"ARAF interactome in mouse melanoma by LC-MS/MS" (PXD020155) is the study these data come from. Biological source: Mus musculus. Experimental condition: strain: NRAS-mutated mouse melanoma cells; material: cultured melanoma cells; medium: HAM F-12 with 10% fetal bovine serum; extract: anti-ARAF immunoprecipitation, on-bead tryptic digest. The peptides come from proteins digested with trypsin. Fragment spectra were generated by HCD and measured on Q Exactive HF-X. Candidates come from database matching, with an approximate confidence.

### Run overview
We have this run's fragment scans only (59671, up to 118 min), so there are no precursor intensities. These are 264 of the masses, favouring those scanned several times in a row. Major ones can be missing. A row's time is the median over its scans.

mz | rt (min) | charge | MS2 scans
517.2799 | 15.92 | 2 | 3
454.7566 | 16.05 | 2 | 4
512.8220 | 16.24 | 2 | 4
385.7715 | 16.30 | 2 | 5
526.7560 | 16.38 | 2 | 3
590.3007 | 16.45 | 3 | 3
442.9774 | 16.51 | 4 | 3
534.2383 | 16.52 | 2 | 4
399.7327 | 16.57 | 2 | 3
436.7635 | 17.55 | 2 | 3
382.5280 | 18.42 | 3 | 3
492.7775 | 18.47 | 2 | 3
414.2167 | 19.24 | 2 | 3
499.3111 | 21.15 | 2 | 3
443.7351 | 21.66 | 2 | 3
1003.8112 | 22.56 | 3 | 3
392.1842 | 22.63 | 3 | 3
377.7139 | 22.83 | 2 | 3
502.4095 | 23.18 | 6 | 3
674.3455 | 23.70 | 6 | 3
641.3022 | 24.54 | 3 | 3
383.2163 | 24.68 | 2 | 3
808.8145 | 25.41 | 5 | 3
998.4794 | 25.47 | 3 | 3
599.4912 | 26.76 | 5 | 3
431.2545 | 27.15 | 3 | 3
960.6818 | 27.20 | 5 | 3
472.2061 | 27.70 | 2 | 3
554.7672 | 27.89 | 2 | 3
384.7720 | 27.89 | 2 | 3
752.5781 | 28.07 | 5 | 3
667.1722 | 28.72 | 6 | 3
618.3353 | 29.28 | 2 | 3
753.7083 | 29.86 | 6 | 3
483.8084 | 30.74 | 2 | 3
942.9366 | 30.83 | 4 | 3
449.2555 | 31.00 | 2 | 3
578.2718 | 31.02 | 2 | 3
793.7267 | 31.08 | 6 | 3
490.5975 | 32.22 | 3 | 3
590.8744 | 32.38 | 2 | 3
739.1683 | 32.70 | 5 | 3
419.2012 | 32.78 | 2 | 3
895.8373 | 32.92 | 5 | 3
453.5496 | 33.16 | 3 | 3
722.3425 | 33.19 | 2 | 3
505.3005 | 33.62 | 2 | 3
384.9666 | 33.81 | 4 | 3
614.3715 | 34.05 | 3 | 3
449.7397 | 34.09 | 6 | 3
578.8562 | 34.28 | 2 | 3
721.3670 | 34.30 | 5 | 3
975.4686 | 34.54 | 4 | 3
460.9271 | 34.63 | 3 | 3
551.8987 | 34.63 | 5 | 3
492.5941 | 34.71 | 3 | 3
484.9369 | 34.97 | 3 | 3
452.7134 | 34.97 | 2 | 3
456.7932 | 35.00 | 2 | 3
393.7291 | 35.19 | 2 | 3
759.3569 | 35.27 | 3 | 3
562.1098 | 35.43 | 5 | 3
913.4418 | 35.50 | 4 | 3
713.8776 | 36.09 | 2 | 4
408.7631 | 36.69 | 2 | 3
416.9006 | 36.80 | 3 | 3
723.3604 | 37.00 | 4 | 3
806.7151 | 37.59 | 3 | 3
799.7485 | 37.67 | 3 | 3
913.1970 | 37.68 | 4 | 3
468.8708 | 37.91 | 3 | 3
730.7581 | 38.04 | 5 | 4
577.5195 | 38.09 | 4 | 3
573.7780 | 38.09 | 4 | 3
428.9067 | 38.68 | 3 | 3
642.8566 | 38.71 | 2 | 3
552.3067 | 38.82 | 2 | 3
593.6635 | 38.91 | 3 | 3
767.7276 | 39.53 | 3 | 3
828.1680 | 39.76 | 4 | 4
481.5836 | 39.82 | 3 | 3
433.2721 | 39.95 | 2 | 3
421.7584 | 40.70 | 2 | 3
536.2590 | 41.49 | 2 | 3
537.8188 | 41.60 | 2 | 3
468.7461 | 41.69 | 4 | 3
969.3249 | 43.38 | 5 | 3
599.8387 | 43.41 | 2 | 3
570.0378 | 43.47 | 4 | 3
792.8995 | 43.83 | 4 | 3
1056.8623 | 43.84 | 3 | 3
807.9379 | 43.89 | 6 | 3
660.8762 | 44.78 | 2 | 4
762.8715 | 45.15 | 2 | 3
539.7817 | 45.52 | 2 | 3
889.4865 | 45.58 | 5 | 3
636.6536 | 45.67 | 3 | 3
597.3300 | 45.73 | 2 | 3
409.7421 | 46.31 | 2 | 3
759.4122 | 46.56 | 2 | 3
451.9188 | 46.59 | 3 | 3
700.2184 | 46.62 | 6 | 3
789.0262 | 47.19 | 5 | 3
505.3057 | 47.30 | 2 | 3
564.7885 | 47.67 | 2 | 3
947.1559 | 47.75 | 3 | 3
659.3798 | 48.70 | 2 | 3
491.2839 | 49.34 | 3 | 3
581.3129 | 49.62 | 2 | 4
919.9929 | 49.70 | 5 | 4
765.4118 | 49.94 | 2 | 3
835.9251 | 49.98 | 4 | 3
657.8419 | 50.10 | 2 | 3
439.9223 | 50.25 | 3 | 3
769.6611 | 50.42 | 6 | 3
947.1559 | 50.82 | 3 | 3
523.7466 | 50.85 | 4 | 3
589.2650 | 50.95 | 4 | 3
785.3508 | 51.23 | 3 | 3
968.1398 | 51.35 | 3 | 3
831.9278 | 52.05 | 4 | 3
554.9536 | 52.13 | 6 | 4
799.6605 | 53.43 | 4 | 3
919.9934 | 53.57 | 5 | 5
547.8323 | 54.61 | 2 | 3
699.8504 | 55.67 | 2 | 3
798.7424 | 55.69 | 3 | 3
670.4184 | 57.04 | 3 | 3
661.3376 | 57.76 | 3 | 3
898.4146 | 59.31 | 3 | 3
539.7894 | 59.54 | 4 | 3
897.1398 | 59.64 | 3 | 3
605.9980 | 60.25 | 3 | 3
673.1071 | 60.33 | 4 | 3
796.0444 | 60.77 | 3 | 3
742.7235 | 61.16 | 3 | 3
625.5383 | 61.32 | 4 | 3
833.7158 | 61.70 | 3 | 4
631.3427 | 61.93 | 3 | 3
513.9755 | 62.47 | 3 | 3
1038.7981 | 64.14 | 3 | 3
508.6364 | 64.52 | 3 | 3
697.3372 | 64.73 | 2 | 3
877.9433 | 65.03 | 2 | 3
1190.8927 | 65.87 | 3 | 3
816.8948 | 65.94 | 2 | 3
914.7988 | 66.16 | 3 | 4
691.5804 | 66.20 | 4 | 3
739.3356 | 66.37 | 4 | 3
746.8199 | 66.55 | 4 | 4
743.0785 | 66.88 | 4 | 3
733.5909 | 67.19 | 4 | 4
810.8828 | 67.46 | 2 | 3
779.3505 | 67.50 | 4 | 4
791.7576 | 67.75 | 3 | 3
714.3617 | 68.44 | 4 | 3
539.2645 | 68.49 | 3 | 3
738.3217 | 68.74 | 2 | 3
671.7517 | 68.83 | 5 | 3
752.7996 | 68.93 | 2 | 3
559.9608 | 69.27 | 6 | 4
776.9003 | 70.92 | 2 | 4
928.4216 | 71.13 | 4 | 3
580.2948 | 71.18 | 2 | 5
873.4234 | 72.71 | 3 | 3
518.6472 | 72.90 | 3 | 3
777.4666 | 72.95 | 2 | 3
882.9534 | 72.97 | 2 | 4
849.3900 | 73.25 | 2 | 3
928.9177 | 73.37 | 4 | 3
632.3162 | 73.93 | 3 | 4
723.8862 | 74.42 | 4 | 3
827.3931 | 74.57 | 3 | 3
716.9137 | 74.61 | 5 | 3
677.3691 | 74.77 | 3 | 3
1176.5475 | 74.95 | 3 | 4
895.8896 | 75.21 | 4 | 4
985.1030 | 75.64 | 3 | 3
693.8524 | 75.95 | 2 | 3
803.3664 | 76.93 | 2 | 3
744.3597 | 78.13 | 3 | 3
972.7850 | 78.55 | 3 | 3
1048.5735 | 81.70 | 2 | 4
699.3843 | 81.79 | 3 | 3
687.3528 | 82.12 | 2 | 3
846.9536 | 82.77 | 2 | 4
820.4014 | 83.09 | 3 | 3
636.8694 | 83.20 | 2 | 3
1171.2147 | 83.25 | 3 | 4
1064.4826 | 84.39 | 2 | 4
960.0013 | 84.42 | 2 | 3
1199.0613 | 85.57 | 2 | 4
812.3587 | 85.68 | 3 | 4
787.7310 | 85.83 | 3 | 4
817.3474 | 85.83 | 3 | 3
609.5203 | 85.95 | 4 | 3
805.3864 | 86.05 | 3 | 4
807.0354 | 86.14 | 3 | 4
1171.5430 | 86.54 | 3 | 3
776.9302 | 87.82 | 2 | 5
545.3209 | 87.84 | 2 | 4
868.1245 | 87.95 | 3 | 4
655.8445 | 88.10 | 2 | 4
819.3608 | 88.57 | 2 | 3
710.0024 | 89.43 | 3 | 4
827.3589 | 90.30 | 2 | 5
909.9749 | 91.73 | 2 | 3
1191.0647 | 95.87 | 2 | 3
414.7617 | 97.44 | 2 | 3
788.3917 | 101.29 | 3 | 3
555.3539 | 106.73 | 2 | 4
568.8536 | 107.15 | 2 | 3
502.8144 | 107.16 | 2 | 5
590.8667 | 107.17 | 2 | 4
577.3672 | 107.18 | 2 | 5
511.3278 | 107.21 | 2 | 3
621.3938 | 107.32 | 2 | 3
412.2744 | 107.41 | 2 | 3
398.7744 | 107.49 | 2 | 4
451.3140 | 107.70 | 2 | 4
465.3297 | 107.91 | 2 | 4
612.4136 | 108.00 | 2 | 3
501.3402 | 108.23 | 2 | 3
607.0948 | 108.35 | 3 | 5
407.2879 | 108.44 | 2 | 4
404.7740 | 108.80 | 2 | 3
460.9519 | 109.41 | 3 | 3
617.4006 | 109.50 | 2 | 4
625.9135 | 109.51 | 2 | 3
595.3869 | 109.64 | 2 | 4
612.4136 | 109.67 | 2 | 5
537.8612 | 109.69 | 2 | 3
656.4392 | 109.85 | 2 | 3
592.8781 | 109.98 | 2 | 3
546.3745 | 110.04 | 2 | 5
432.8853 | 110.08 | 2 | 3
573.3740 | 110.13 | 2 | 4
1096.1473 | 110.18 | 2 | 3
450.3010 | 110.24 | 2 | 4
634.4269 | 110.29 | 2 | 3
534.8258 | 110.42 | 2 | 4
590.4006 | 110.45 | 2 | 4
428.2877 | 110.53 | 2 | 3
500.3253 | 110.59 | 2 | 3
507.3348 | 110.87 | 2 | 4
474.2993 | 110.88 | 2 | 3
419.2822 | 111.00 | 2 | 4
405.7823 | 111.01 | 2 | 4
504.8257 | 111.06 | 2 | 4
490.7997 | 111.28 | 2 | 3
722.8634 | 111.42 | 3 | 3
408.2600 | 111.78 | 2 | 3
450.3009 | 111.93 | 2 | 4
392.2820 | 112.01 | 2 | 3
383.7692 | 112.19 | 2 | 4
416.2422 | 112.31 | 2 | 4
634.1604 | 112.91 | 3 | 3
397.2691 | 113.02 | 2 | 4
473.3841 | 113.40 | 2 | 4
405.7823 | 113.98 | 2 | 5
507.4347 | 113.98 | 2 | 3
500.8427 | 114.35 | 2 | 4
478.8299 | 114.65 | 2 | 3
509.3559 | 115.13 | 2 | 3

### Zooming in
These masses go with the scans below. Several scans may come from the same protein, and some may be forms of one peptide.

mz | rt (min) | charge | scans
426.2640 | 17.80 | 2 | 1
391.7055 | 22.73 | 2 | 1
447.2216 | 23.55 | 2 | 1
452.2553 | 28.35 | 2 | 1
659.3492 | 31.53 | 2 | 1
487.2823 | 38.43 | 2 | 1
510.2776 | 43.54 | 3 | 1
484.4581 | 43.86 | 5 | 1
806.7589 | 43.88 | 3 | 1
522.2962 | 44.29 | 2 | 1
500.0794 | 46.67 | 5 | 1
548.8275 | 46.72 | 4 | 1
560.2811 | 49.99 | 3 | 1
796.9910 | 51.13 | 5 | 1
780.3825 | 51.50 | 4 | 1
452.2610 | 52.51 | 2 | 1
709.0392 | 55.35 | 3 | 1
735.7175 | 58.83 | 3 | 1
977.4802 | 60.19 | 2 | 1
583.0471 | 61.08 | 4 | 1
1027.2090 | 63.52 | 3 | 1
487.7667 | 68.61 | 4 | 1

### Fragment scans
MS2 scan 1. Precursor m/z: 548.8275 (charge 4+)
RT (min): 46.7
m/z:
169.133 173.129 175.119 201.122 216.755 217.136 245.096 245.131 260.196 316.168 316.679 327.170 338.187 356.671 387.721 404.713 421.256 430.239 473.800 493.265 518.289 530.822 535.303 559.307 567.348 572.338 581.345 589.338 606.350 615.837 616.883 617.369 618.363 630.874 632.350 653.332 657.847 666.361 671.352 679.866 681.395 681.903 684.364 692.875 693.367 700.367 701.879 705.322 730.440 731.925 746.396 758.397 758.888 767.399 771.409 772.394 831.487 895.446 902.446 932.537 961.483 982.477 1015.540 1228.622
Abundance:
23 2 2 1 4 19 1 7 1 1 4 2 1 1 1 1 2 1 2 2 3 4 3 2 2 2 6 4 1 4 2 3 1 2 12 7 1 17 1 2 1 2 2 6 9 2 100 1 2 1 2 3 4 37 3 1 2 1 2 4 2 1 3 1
Plausible peptides:
* RPPVLRAGVNTVTTLVENKK (prob. 90%)
Interpreted peaks: y4 518.29; y5 +V 617.37; y6 +L 730.44; y7 +T 831.49; y8 +T 932.54; b9++ 473.80; b10++ +N 530.82; b11++ +T 581.35; b12++ +V 630.87; b13++ +T 681.40; b14++ +T 731.93; b11-H2O++ 572.34; b13++ isotope 681.90
Probably co-isolated: LMATLRNTNPNFVR (3+), giving y1 175.12; b2 245.13; b3 316.17; y3 421.26; y5 632.35; y6 746.40; y8 961.48

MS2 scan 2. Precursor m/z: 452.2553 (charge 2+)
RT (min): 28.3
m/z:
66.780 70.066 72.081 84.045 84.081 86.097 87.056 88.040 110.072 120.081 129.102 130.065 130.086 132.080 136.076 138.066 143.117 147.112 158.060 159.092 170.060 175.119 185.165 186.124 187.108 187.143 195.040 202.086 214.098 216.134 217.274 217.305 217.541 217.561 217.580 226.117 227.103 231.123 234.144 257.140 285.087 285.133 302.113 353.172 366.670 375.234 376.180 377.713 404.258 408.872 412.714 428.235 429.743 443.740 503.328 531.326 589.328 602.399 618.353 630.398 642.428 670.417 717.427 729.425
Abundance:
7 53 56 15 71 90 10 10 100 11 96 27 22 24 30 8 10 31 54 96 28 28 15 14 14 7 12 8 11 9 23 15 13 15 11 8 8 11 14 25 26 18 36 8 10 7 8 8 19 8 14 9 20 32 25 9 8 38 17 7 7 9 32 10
Plausible peptides:
* WDVVTRK (prob. 99%)
Interpreted peaks: y1 +K 147.11; y3 +TR 404.26; y4 +V 503.33; y5 +V 602.40; y6 +D 717.43; b2 +WD 302.11; y1-H2O 129.10; y1-NH3 130.09; prec-NH3++ 443.74; imm V 72.08; imm K-NH3 84.08; imm D 88.04; imm W 159.09

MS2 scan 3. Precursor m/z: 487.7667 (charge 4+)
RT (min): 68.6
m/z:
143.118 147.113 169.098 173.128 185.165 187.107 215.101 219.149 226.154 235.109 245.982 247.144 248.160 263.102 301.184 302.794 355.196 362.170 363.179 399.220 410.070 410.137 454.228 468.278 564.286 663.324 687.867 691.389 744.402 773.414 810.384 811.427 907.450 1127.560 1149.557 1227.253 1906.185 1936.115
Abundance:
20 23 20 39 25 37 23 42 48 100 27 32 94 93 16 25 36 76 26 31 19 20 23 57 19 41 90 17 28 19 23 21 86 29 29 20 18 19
Plausible peptides:
* VDFVIPKELPFGDKDTK (prob. 99%)
Interpreted peaks: y1 +K 147.11; y2 +T 248.16; y6 663.32; y7 +F 810.38; y8 +P 907.45; y8++ 454.23; y10 +EL 1149.56; y12++ +PK 687.87; y13++ +I 744.40; b2 +VD 215.10; b3 +F 362.17; a2 187.11; internal-FV-CO 219.15; internal-PK 226.15; internal-DF-CO 235.11; internal-FV 247.14; internal-DF 263.10; internal-PKE 355.20; internal-IPKE 468.28

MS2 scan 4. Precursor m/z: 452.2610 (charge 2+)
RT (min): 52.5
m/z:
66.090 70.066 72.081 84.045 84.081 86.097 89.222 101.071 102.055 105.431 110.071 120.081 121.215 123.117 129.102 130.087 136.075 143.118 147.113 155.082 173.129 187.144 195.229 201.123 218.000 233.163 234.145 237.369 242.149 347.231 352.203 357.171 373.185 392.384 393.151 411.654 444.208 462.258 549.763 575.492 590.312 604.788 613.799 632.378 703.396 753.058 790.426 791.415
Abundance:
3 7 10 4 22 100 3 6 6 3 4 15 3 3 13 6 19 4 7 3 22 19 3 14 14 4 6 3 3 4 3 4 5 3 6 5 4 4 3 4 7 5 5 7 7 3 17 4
Plausible peptides:
* ISLQDLSK (prob. 99%)
Interpreted peaks: y1 +K 147.11; y2 +S 234.15; y3 +L 347.23; y4 +D 462.26; y5 +Q 590.31; y6 +L 703.40; y6++ 352.20; y7 +S 790.43; b2 +IS 201.12; y1-H2O 129.10; y1-NH3 130.09; a2 173.13; internal-LQ 242.15; internal-SLQD 444.21; imm Q-NH3 84.05; imm K-NH3 84.08; imm L/I 86.10; imm Q 101.07

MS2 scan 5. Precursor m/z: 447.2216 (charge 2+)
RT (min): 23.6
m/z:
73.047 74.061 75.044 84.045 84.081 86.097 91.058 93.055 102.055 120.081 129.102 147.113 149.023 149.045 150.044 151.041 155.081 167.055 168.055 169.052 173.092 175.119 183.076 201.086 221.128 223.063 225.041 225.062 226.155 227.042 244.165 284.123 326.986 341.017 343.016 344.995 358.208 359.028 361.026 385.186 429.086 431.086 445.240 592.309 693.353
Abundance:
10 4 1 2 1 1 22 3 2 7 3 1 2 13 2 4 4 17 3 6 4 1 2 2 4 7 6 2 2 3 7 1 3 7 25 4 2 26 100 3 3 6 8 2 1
Plausible peptides:
* EATFSNPK (prob. 90%)
Interpreted peaks: y1 +K 147.11; y2 +P 244.17; y3 +N 358.21; y4 +S 445.24; y5 +F 592.31; y6 +T 693.35; b2 +EA 201.09; y1-H2O 129.10; y2-H2O 226.16; b2-H2O 183.08; b3-H2O 284.12; a1 102.06; a2 173.09; imm T 74.06; imm E-H2O 84.05; imm K-NH3 84.08; imm F 120.08

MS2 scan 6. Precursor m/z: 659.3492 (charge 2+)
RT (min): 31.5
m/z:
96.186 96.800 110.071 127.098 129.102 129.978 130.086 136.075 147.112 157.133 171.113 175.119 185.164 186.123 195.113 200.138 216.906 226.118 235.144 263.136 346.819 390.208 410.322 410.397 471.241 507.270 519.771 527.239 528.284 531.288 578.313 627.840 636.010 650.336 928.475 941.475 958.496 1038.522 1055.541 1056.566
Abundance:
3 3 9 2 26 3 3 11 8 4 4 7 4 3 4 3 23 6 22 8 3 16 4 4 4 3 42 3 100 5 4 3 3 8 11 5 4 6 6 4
Plausible peptides:
* YVPPSLRDGASR (prob. 90%)
Interpreted peaks: y1 +R 175.12; y4 +GAS 390.21; y9 958.50; y10 +P 1055.54; y10++ 528.28; b2 +YV 263.14; b8 928.48; b10 +GA 1056.57; y9-NH3 941.48; y9-NH3++ 471.24; b10-H2O 1038.52; b10-H2O++ 519.77; a2 235.14; prec-H2O++ 650.34; internal-PP 195.11; imm Y 136.08

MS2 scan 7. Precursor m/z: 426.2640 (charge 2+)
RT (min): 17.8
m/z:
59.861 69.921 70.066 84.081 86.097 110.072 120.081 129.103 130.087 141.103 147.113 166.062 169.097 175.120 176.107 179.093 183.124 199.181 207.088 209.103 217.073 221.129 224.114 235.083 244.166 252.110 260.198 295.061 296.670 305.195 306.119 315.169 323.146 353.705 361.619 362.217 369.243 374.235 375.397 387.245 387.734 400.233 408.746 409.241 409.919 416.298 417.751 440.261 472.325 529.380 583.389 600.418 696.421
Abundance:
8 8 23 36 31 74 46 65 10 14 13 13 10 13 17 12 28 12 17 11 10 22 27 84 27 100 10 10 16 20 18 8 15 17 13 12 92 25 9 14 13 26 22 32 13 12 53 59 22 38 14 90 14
Plausible peptides:
* NHAIRIK (prob. 99%)
Interpreted peaks: y1 +K 147.11; y2 +I 260.20; y3 +R 416.30; y4 +I 529.38; y5 +A 600.42; y6++ +H 369.24; b2 +NH 252.11; b3 +A 323.15; b5++ +IR 296.67; y1-H2O 129.10; y1-NH3 130.09; y5-NH3 583.39; b2-NH3 235.08; b3-NH3 306.12; a2 224.11; prec-NH3++ 417.75; internal-HA 209.10; imm K-NH3 84.08; imm L/I 86.10; imm H 110.07

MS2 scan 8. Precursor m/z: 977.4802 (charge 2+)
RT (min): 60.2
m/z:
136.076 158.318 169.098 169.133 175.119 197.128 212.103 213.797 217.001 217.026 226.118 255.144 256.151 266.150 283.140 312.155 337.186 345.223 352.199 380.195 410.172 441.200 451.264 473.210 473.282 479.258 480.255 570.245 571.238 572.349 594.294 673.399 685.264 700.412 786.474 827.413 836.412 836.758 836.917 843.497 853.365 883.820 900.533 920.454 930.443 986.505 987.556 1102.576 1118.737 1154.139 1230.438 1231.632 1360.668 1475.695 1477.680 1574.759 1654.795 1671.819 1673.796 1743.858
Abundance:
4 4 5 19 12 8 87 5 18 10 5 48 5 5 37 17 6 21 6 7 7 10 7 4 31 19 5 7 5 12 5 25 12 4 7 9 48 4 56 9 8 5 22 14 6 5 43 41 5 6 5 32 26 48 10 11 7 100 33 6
Plausible peptides:
* GGPAPVDEEDSGGLTVQGLR (prob. 99%)
Interpreted peaks: y1 +R 175.12; y3 +GL 345.22; y4 +Q 473.28; y5 +V 572.35; y6 +T 673.40; y7 +L 786.47; y8 +G 843.50; y9 +G 900.53; y10 +S 987.56; y11 +D 1102.58; y12 +E 1231.63; y13 +E 1360.67; y14 +D 1475.70; y15 +V 1574.76; y16 +P 1671.82; y16++ 836.41; y18++ +PA 920.45; b3 +GGP 212.10; b4 +A 283.14; b5 +P 380.20; b6 +V 479.26; b7 +D 594.29; y16-NH3 1654.80; y16-H2O++ 827.41; a4 255.14; a5 352.20; a6 451.26; internal-PA 169.10; internal-PV-CO 169.13; internal-PV 197.13; internal-GPA 226.12; internal-PAP 266.15; internal-PVD 312.16; internal-PVDE 441.20; internal-PVDEED 685.26; y16++ isotope 836.92

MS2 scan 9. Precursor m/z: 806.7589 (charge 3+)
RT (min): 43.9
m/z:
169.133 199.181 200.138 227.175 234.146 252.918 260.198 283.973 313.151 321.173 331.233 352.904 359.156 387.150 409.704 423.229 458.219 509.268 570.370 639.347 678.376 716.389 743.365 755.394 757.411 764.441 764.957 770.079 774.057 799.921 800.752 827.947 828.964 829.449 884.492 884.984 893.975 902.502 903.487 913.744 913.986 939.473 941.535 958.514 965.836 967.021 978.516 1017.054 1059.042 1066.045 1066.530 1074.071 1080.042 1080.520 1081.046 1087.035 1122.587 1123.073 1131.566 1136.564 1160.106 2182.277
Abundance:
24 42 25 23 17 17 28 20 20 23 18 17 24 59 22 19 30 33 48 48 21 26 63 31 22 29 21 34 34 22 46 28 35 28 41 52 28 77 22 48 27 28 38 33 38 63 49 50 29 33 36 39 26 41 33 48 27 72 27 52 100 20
Plausible peptides:
* VGDDVEFEVSSDRRTGKPIAIK (prob. 99%)
Interpreted peaks: y2 +IK 260.20; y3 +A 331.23; y10++ 570.37; y14++ 764.44; y15++ +E 828.96; y16++ +F 902.50; y17++ +E 967.02; y19++ +DV 1074.07; y19+++ 716.39; y21++ +GD 1160.11; b4 387.15; b20++ 1080.04; b21++ +I 1136.56; y17-NH3++ 958.51; y20-H2O++ 1122.59; y20-NH3++ 1123.07; a4 359.16; prec-H2O+++ 800.75

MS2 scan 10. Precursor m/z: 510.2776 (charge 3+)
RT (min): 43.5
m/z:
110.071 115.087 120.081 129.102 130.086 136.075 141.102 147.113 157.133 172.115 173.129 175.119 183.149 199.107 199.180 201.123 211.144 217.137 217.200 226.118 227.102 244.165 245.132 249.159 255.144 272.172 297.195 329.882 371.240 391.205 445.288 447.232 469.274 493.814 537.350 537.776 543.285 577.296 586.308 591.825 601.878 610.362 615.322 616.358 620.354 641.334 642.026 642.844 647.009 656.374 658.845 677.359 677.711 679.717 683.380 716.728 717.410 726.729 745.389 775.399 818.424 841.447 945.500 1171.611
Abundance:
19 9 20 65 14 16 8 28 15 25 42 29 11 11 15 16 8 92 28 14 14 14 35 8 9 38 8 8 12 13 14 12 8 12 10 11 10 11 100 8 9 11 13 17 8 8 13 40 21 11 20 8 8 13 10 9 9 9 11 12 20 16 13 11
Plausible peptides:
* MILPEGIQRENTK (prob. 99%)
Interpreted peaks: y1 +K 147.11; y6 775.40; y8 +GI 945.50; y9++ +E 537.78; y10 +P 1171.61; y10++ 586.31; y10+++ 391.21; y11++ +L 642.84; b2 +MI 245.13; b6 641.33; y1-H2O 129.10; y1-NH3 130.09; y10-H2O++ 577.30; a2 217.14

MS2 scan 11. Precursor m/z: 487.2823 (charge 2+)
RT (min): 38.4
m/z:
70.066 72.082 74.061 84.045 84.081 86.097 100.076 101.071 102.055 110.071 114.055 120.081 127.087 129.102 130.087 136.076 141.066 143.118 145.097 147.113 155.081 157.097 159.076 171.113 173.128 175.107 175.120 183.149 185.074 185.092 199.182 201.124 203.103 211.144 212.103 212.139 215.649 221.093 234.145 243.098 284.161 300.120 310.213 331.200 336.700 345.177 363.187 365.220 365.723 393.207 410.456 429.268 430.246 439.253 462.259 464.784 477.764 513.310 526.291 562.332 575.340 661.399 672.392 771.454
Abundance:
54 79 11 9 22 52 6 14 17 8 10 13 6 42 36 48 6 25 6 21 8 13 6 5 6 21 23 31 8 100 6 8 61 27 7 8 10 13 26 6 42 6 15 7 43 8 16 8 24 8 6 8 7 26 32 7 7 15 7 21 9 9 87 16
Plausible peptides:
* TTVPIVESK (prob. 99%)
Interpreted peaks: y1 +K 147.11; y2 +S 234.15; y3 +E 363.19; y4 +V 462.26; y5 +I 575.34; y6 +P 672.39; y6++ 336.70; y7 +V 771.45; b2 +TT 203.10; y1-H2O 129.10; y1-NH3 130.09; y3-H2O 345.18; b2-H2O 185.09; b3-H2O 284.16; a1 74.06; a2 175.11; internal-TV-CO 173.13; internal-PI-CO 183.15; internal-TV 201.12; internal-PI 211.14; internal-VPI 310.21; internal-PIVE 439.25; internal-PIVES 526.29; imm P 70.07; imm V 72.08; imm E-H2O 84.05; imm K-NH3 84.08; imm L/I 86.10; imm E 102.06

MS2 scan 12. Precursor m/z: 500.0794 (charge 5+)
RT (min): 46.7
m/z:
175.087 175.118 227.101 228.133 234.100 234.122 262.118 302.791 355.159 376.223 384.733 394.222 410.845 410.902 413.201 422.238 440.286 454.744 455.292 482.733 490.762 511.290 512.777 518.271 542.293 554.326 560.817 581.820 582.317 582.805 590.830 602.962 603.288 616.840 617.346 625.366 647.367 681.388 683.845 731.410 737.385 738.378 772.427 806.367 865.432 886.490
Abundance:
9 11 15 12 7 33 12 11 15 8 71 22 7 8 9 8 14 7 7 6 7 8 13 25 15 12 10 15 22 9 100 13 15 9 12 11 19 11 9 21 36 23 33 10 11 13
Plausible peptides:
* VAGKVPEPEQPALPSLDPSRRPR (prob. 90%)
Interpreted peaks: y1 +R 175.12; y6++ 384.73; y9++ +SLD 542.29; y10++ +P 590.83; y10+++ 394.22; y11++ +L 647.37; y13++ +PA 731.41; b3 +VAG 228.13; b5 +KV 455.29; b7 +PE 681.39; b10++ +PEQ 518.27; y6-NH3++ 376.22; y10-H2O++ 581.82; y10-NH3++ 582.32; internal-PE 227.10; internal-PEQ 355.16; internal-PSLD 413.20

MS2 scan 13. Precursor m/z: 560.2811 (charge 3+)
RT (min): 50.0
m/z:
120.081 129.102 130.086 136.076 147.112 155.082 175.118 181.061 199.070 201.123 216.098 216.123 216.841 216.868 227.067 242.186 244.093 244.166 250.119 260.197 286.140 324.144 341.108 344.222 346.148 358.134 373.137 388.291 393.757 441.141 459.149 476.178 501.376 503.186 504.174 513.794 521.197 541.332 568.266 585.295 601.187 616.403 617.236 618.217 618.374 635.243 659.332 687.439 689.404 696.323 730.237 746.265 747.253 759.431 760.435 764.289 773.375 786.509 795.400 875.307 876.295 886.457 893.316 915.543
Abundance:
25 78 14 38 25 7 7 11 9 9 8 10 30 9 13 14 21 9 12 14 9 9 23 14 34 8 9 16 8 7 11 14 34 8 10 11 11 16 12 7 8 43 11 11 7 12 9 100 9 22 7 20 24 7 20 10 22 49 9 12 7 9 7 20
Plausible peptides:
* QDNYNEEVADLKLK (prob. 99%)
Interpreted peaks: y1 +K 147.11; y2 +L 260.20; y3 +K 388.29; y4 +L 501.38; y5 +D 616.40; y6 +A 687.44; y6++ 344.22; y7 +V 786.51; y7++ 393.76; y8 +E 915.54; b2 +QD 244.09; b3 +N 358.13; b4 +Y 521.20; b5 +N 635.24; b6 +E 764.29; b7 +E 893.32; y1-H2O 129.10; y1-NH3 130.09; y2-H2O 242.19; y9-H2O++ 513.79; b2-NH3 227.07; b3-NH3 341.11; b4-H2O 503.19; b4-NH3 504.17; b5-H2O 617.24; b5-NH3 618.22; b6-H2O 746.27; b6-NH3 747.25; b7-H2O 875.31; b7-NH3 876.30; a2 216.10; internal-VAD 286.14; internal-NEE 373.14; imm Y 136.08

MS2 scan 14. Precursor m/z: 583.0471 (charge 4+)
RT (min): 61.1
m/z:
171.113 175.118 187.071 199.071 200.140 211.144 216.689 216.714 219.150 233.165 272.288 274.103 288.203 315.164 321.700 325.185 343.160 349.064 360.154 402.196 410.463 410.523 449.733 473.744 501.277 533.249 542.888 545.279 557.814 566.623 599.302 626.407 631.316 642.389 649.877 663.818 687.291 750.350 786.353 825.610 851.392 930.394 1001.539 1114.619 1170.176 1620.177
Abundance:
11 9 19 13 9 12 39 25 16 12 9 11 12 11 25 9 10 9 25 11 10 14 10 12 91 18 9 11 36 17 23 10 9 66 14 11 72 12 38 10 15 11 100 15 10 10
Plausible peptides:
* KAGEDGEVSGEGVLPFDPKELR (prob. 90%)
Interpreted peaks: y1 +R 175.12; y2 +L 288.20; y5 +PKE 642.39; y5++ 321.70; y8 +PFD 1001.54; y8++ 501.28; y9 +L 1114.62; y9++ 557.81; b2 +KA 200.14; b7 687.29; b8 +V 786.35; internal-GE 187.07; internal-LP 211.14; internal-SGE 274.10; internal-GEGV 343.16; internal-PFD 360.15

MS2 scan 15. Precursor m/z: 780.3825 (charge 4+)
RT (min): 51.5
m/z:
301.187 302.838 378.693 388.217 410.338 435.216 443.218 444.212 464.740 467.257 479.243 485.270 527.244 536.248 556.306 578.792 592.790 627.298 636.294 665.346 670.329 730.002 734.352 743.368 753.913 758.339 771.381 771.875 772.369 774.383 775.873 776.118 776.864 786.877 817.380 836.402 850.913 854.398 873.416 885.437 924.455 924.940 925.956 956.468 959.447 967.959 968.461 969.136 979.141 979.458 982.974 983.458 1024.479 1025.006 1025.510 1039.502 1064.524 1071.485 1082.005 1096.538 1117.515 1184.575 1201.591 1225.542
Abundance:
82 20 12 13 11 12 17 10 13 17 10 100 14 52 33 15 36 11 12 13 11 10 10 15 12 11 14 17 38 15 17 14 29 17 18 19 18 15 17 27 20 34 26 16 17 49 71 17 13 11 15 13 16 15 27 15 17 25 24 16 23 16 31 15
Plausible peptides:
* SPKDKEAEADLSFQSFHSTQTDLAPSPGK (prob. 99%)
Interpreted peaks: y3 +PGK 301.19; y4 +S 388.22; y5 +P 485.27; y12 1201.59; y14++ +FH 743.37; y15++ +S 786.88; y16++ +Q 850.91; y17++ +F 924.46; y18++ +S 967.96; y20++ +DL 1082.01; b5 556.31; b7++ +EA 378.69; b8 +E 885.44; b8++ 443.22; b9 +A 956.47; b10 +D 1071.49; b10++ 536.25; b11 +L 1184.58; b11++ 592.79; b12++ +S 636.29; b15++ +FQS 817.38; b17++ +FH 959.45; b20++ +STQ 1117.52; b22++ +TD 1225.54; y5-H2O 467.26; y11-H2O 1096.54; y14-H2O++ 734.35; b10-H2O++ 527.24; b12-H2O++ 627.30; prec-H2O++++ 775.87; prec-NH3++++ 776.12; y18++ isotope 968.46

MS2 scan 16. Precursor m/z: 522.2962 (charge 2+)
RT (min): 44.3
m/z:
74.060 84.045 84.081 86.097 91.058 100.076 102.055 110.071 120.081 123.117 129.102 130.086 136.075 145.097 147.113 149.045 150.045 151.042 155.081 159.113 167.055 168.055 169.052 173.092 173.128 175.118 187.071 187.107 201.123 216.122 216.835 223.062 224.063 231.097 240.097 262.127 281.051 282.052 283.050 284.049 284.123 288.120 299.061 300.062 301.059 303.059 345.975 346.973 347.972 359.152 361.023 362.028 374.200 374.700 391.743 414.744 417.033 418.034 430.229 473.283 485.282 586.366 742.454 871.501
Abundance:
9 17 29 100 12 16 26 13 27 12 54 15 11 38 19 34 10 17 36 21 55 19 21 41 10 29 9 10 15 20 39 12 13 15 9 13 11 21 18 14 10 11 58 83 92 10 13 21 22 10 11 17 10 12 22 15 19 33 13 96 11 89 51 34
Plausible peptides:
* ATEGVLGLQR (prob. 99%)
Interpreted peaks: y1 +R 175.12; y4 +GLQ 473.28; y5 +L 586.37; y7 +GV 742.45; y8 +E 871.50; b2 +AT 173.09; b4 +EG 359.15; b2-H2O 155.08; b3-H2O 284.12; a2 145.10; internal-TEG 288.12; imm T 74.06; imm E-H2O 84.05; imm L/I 86.10; imm E 102.06

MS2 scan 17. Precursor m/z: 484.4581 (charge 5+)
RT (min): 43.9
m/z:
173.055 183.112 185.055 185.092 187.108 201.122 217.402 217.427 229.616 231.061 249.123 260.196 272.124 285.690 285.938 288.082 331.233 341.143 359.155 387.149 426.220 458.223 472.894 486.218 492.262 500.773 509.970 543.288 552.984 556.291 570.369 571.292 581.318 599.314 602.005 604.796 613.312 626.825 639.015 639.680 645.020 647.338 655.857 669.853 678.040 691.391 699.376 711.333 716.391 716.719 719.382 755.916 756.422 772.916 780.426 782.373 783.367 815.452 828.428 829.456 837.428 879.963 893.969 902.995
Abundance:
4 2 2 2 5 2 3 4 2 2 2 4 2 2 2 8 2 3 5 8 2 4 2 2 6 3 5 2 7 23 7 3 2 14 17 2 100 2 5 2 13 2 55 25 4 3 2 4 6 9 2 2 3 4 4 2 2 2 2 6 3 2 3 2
Same neutral mass as scan 9, at another charge and at about the same time. Shared peaks include scan 9's b4, y2, y3, y10++ and y19+++.
Plausible peptides:
* VGDDVEFEVSSDRRTGKPIAIK (prob. 90%)
Interpreted peaks: y2 +IK 260.20; y3 +A 331.23; y10++ 570.37; y14+++ 509.97; y15+++ +E 552.98; y16+++ +F 602.01; y17+++ +E 645.02; y18+++ +V 678.04; y19+++ +D 716.39; b3 +VGD 272.12; b4 +D 387.15; b5 +V 486.22; a4 359.16; a5 458.22; y19+++ isotope 716.72

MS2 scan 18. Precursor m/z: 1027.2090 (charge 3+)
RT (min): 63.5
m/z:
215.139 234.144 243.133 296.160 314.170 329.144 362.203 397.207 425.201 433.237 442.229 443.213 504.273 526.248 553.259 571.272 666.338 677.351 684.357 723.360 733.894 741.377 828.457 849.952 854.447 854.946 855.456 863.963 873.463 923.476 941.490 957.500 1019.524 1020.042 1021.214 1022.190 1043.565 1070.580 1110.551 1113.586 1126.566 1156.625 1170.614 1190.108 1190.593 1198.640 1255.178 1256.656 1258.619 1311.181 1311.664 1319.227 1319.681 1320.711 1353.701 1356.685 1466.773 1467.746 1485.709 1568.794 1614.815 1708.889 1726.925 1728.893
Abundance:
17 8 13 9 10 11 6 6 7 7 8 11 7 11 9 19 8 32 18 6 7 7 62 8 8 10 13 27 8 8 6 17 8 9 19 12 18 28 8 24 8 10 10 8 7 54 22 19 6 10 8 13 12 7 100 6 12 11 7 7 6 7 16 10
Plausible peptides:
* ELAEQLGLSTGEKEKLPGELEPVQAAQSK (prob. 99%)
Interpreted peaks: y2 +SK 234.14; y3 +Q 362.20; y4 +A 433.24; y5 +A 504.27; y8 +PVQ 828.46; y9 +E 957.50; y10 +L 1070.58; y12 +GE 1256.66; y13 +P 1353.70; y13++ 677.35; y14 +L 1466.77; y14++ 733.89; y21++ 1113.59; y23++ +GL 1198.64; y24++ +L 1255.18; b2 +EL 243.13; b3 +A 314.17; b4 +E 443.21; b5 +Q 571.27; b6 +L 684.36; b7 +G 741.38; b8 +L 854.45; b9 +S 941.49; b13 1356.69; b16 +EKL 1726.93; b16++ 863.96; y23-NH3++ 1190.11; b3-H2O 296.16; b4-H2O 425.20; b5-H2O 553.26; b6-H2O 666.34; b7-H2O 723.36; b9-H2O 923.48; b14-H2O 1467.75; b16-H2O 1708.89; b16-H2O++ 854.95; b16-NH3++ 855.46; a2 215.14; prec-H2O+++ 1021.21; internal-AEQ 329.14; internal-LPGE 397.21; internal-LAEQ 442.23; internal-PGELE 526.25

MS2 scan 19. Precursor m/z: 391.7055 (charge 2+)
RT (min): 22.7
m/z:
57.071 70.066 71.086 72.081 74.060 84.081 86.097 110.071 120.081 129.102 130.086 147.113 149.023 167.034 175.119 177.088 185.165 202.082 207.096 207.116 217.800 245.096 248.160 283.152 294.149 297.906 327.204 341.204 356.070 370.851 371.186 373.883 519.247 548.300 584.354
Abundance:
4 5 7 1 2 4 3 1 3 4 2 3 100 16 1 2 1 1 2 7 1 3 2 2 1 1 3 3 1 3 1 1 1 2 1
Plausible peptides:
* SFSNVTK (prob. 65%)
* anything else (prob. 35%)
Interpreted peaks: y1 +K 147.11; y2 +T 248.16; y5 +SNV 548.30; y1-H2O 129.10; y1-NH3 130.09; a2 207.12; a3 294.15; imm V 72.08; imm T 74.06; imm K-NH3 84.08; imm F 120.08

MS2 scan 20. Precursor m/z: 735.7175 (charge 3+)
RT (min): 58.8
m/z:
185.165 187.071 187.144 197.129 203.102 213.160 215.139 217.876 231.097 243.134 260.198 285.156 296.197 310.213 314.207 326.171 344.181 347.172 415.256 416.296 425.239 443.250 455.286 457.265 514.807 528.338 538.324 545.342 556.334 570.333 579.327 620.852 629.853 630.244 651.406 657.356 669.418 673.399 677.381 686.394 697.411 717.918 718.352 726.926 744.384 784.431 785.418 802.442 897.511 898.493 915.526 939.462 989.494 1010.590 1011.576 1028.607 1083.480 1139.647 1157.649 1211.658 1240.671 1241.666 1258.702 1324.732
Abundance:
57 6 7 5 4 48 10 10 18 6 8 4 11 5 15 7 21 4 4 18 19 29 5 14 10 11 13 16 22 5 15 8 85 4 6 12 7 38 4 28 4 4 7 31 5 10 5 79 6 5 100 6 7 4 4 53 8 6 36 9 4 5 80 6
Plausible peptides:
* LTIAFQAKDVEGSTSPQIGDK (prob. 90%)
Interpreted peaks: y6 657.36; y7 +S 744.38; y10 +GST 989.49; y18++ 939.46; b2 +LT 215.14; b2-H2O 197.13; b3-H2O 310.21; a2 187.14
Probably co-isolated: VLTELLEQERLK (2+), giving b2 213.16; y2 260.20; b3 314.21; y3 416.30; b4 443.25; y4 545.34; b5 556.33; b6 669.42; y5 673.40; y6 802.44; y7 915.53; y8 1028.61; y9 1157.65; b10 1211.66; y10 1258.70

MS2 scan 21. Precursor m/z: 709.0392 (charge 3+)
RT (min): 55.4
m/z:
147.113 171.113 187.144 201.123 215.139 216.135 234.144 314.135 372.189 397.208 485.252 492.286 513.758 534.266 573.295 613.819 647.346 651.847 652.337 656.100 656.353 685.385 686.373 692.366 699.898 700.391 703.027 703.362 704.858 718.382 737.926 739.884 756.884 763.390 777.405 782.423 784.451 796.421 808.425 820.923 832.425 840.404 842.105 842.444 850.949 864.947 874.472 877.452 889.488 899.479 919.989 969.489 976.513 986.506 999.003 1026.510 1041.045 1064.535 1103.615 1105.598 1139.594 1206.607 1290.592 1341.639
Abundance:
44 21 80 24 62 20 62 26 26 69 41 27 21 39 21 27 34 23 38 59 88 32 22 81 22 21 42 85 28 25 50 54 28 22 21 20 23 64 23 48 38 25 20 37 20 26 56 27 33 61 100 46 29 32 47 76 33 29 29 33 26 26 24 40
Plausible peptides:
* KGADLSLVDSLGHNALHYSK (prob. 99%)
Interpreted peaks: y1 +K 147.11; y2 +S 234.14; y3 +Y 397.21; y4 +H 534.27; y5 +L 647.35; y6 +A 718.38; y7 +N 832.43; y8 +H 969.49; y8++ 485.25; y9 +G 1026.51; y9++ 513.76; y10 +L 1139.59; y11++ +S 613.82; y12 +D 1341.64; y14++ +LV 777.41; y15++ +S 820.92; y16++ +L 877.45; y19++ +GAD 999.00; b4 372.19; b7 +LSL 685.39; b8 +V 784.45; b9 +D 899.48; b10 +S 986.51; b15++ 739.88; b16++ +L 796.42; b17++ +H 864.95; y2-H2O 216.14; prec-H2O+++ 703.03; prec-NH3+++ 703.36; internal-LG 171.11; internal-LS 201.12

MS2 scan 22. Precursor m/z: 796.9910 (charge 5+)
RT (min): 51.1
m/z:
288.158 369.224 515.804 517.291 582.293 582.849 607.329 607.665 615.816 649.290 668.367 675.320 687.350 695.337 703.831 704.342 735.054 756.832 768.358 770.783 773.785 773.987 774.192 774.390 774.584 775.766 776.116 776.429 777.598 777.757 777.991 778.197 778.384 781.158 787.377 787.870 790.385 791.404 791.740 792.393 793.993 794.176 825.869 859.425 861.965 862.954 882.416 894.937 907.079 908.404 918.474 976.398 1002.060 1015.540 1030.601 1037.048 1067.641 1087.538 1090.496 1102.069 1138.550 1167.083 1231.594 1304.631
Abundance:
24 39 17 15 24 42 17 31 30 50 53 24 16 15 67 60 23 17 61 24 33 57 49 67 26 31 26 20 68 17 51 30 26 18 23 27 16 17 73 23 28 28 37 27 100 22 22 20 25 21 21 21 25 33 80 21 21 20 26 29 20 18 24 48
Plausible peptides:
* ISLQDLSKERRPGGAGGPPIGDEDEGGEASAEHPAVEPR (prob. 60%)
* anything else (prob. 40%)
Interpreted peaks: y6 668.37; y11++ 582.29; y13++ +GE 675.32; y14++ +G 703.83; y15++ +E 768.36; y16++ +D 825.87; y19++ +GDE 976.40; b17++ 861.97; b18+++ +P 607.33; b18+++ isotope 607.67

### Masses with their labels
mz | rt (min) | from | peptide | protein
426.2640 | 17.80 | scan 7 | NHAIRIK | Csde1
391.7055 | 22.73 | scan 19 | SFSNVTK (uncertain) | Ascc3, if the peptide is right
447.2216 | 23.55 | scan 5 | EATFSNPK | Csde1
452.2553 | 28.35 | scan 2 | WDVVTRK | Ascc3
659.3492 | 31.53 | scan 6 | YVPPSLRDGASR | Eif3g
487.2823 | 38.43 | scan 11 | TTVPIVESK | Thoc2
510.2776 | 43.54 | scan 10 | MILPEGIQRENTK | Ascc3
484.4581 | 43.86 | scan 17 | VGDDVEFEVSSDRRTGKPIAIK | Csde1
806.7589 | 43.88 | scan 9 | VGDDVEFEVSSDRRTGKPIAIK | Csde1
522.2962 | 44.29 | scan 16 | ATEGVLGLQR | Ppp1r12c
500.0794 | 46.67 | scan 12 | VAGKVPEPEQPALPSLDPSRRPR | Ppp1r12c
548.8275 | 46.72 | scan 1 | RPPVLRAGVNTVTTLVENKK | Rpl7a
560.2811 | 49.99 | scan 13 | QDNYNEEVADLKLK | Ascc3
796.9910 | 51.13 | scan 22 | ISLQDLSKERRPGGAGGPPIGDEDEGGEASAEHPAVEPR (uncertain) | Ppp1r12c, if the peptide is right
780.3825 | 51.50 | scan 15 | SPKDKEAEADLSFQSFHSTQTDLAPSPGK | Rai14
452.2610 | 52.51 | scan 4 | ISLQDLSK | Ppp1r12c
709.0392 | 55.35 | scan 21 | KGADLSLVDSLGHNALHYSK | Rai14
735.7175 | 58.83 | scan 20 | LTIAFQAKDVEGSTSPQIGDK | Csde1
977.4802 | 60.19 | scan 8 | GGPAPVDEEDSGGLTVQGLR | Znf598
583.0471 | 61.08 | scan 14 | KAGEDGEVSGEGVLPFDPKELR | Ascc3
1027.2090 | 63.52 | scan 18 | ELAEQLGLSTGEKEKLPGELEPVQAAQSK | Eif3g
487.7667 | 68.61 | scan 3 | VDFVIPKELPFGDKDTK | Csde1

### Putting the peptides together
- Scans 2, 10, 13 and 14: 4 peptides of Activating signal cointegrator 1 complex subunit 3 (Ascc3, E9PZJ8). These scans cover residues 19-32, 353-374, 425-437 and 589-595 of its 2198 residues. Scan 19 may belong here too.
- Scans 3, 5, 7, 9, 17 and 20: 5 peptides of Cold shock domain-containing protein E1 (Csde1, Q91W50). These scans cover residues 65-86, 289-305, 405-411, 435-442 and 468-488 of its 798 residues.
- Scans 4, 12 and 16: 3 peptides of Protein phosphatase 1 regulatory subunit 12C (Ppp1r12c, Q3UMT1). These scans cover residues 358-365, 442-451 and 574-596 of its 782 residues. Scan 22 may belong here too.
- Scans 6 and 18: 2 peptides of Eukaryotic translation initiation factor 3 subunit G (Eif3g, Q9Z1D1). These scans cover residues 181-209 and 213-224 of its 320 residues.
- Scans 15 and 21: 2 peptides of Ankycorbin (Rai14, Q9EP71). These scans cover residues 207-226 and 374-402 of its 979 residues.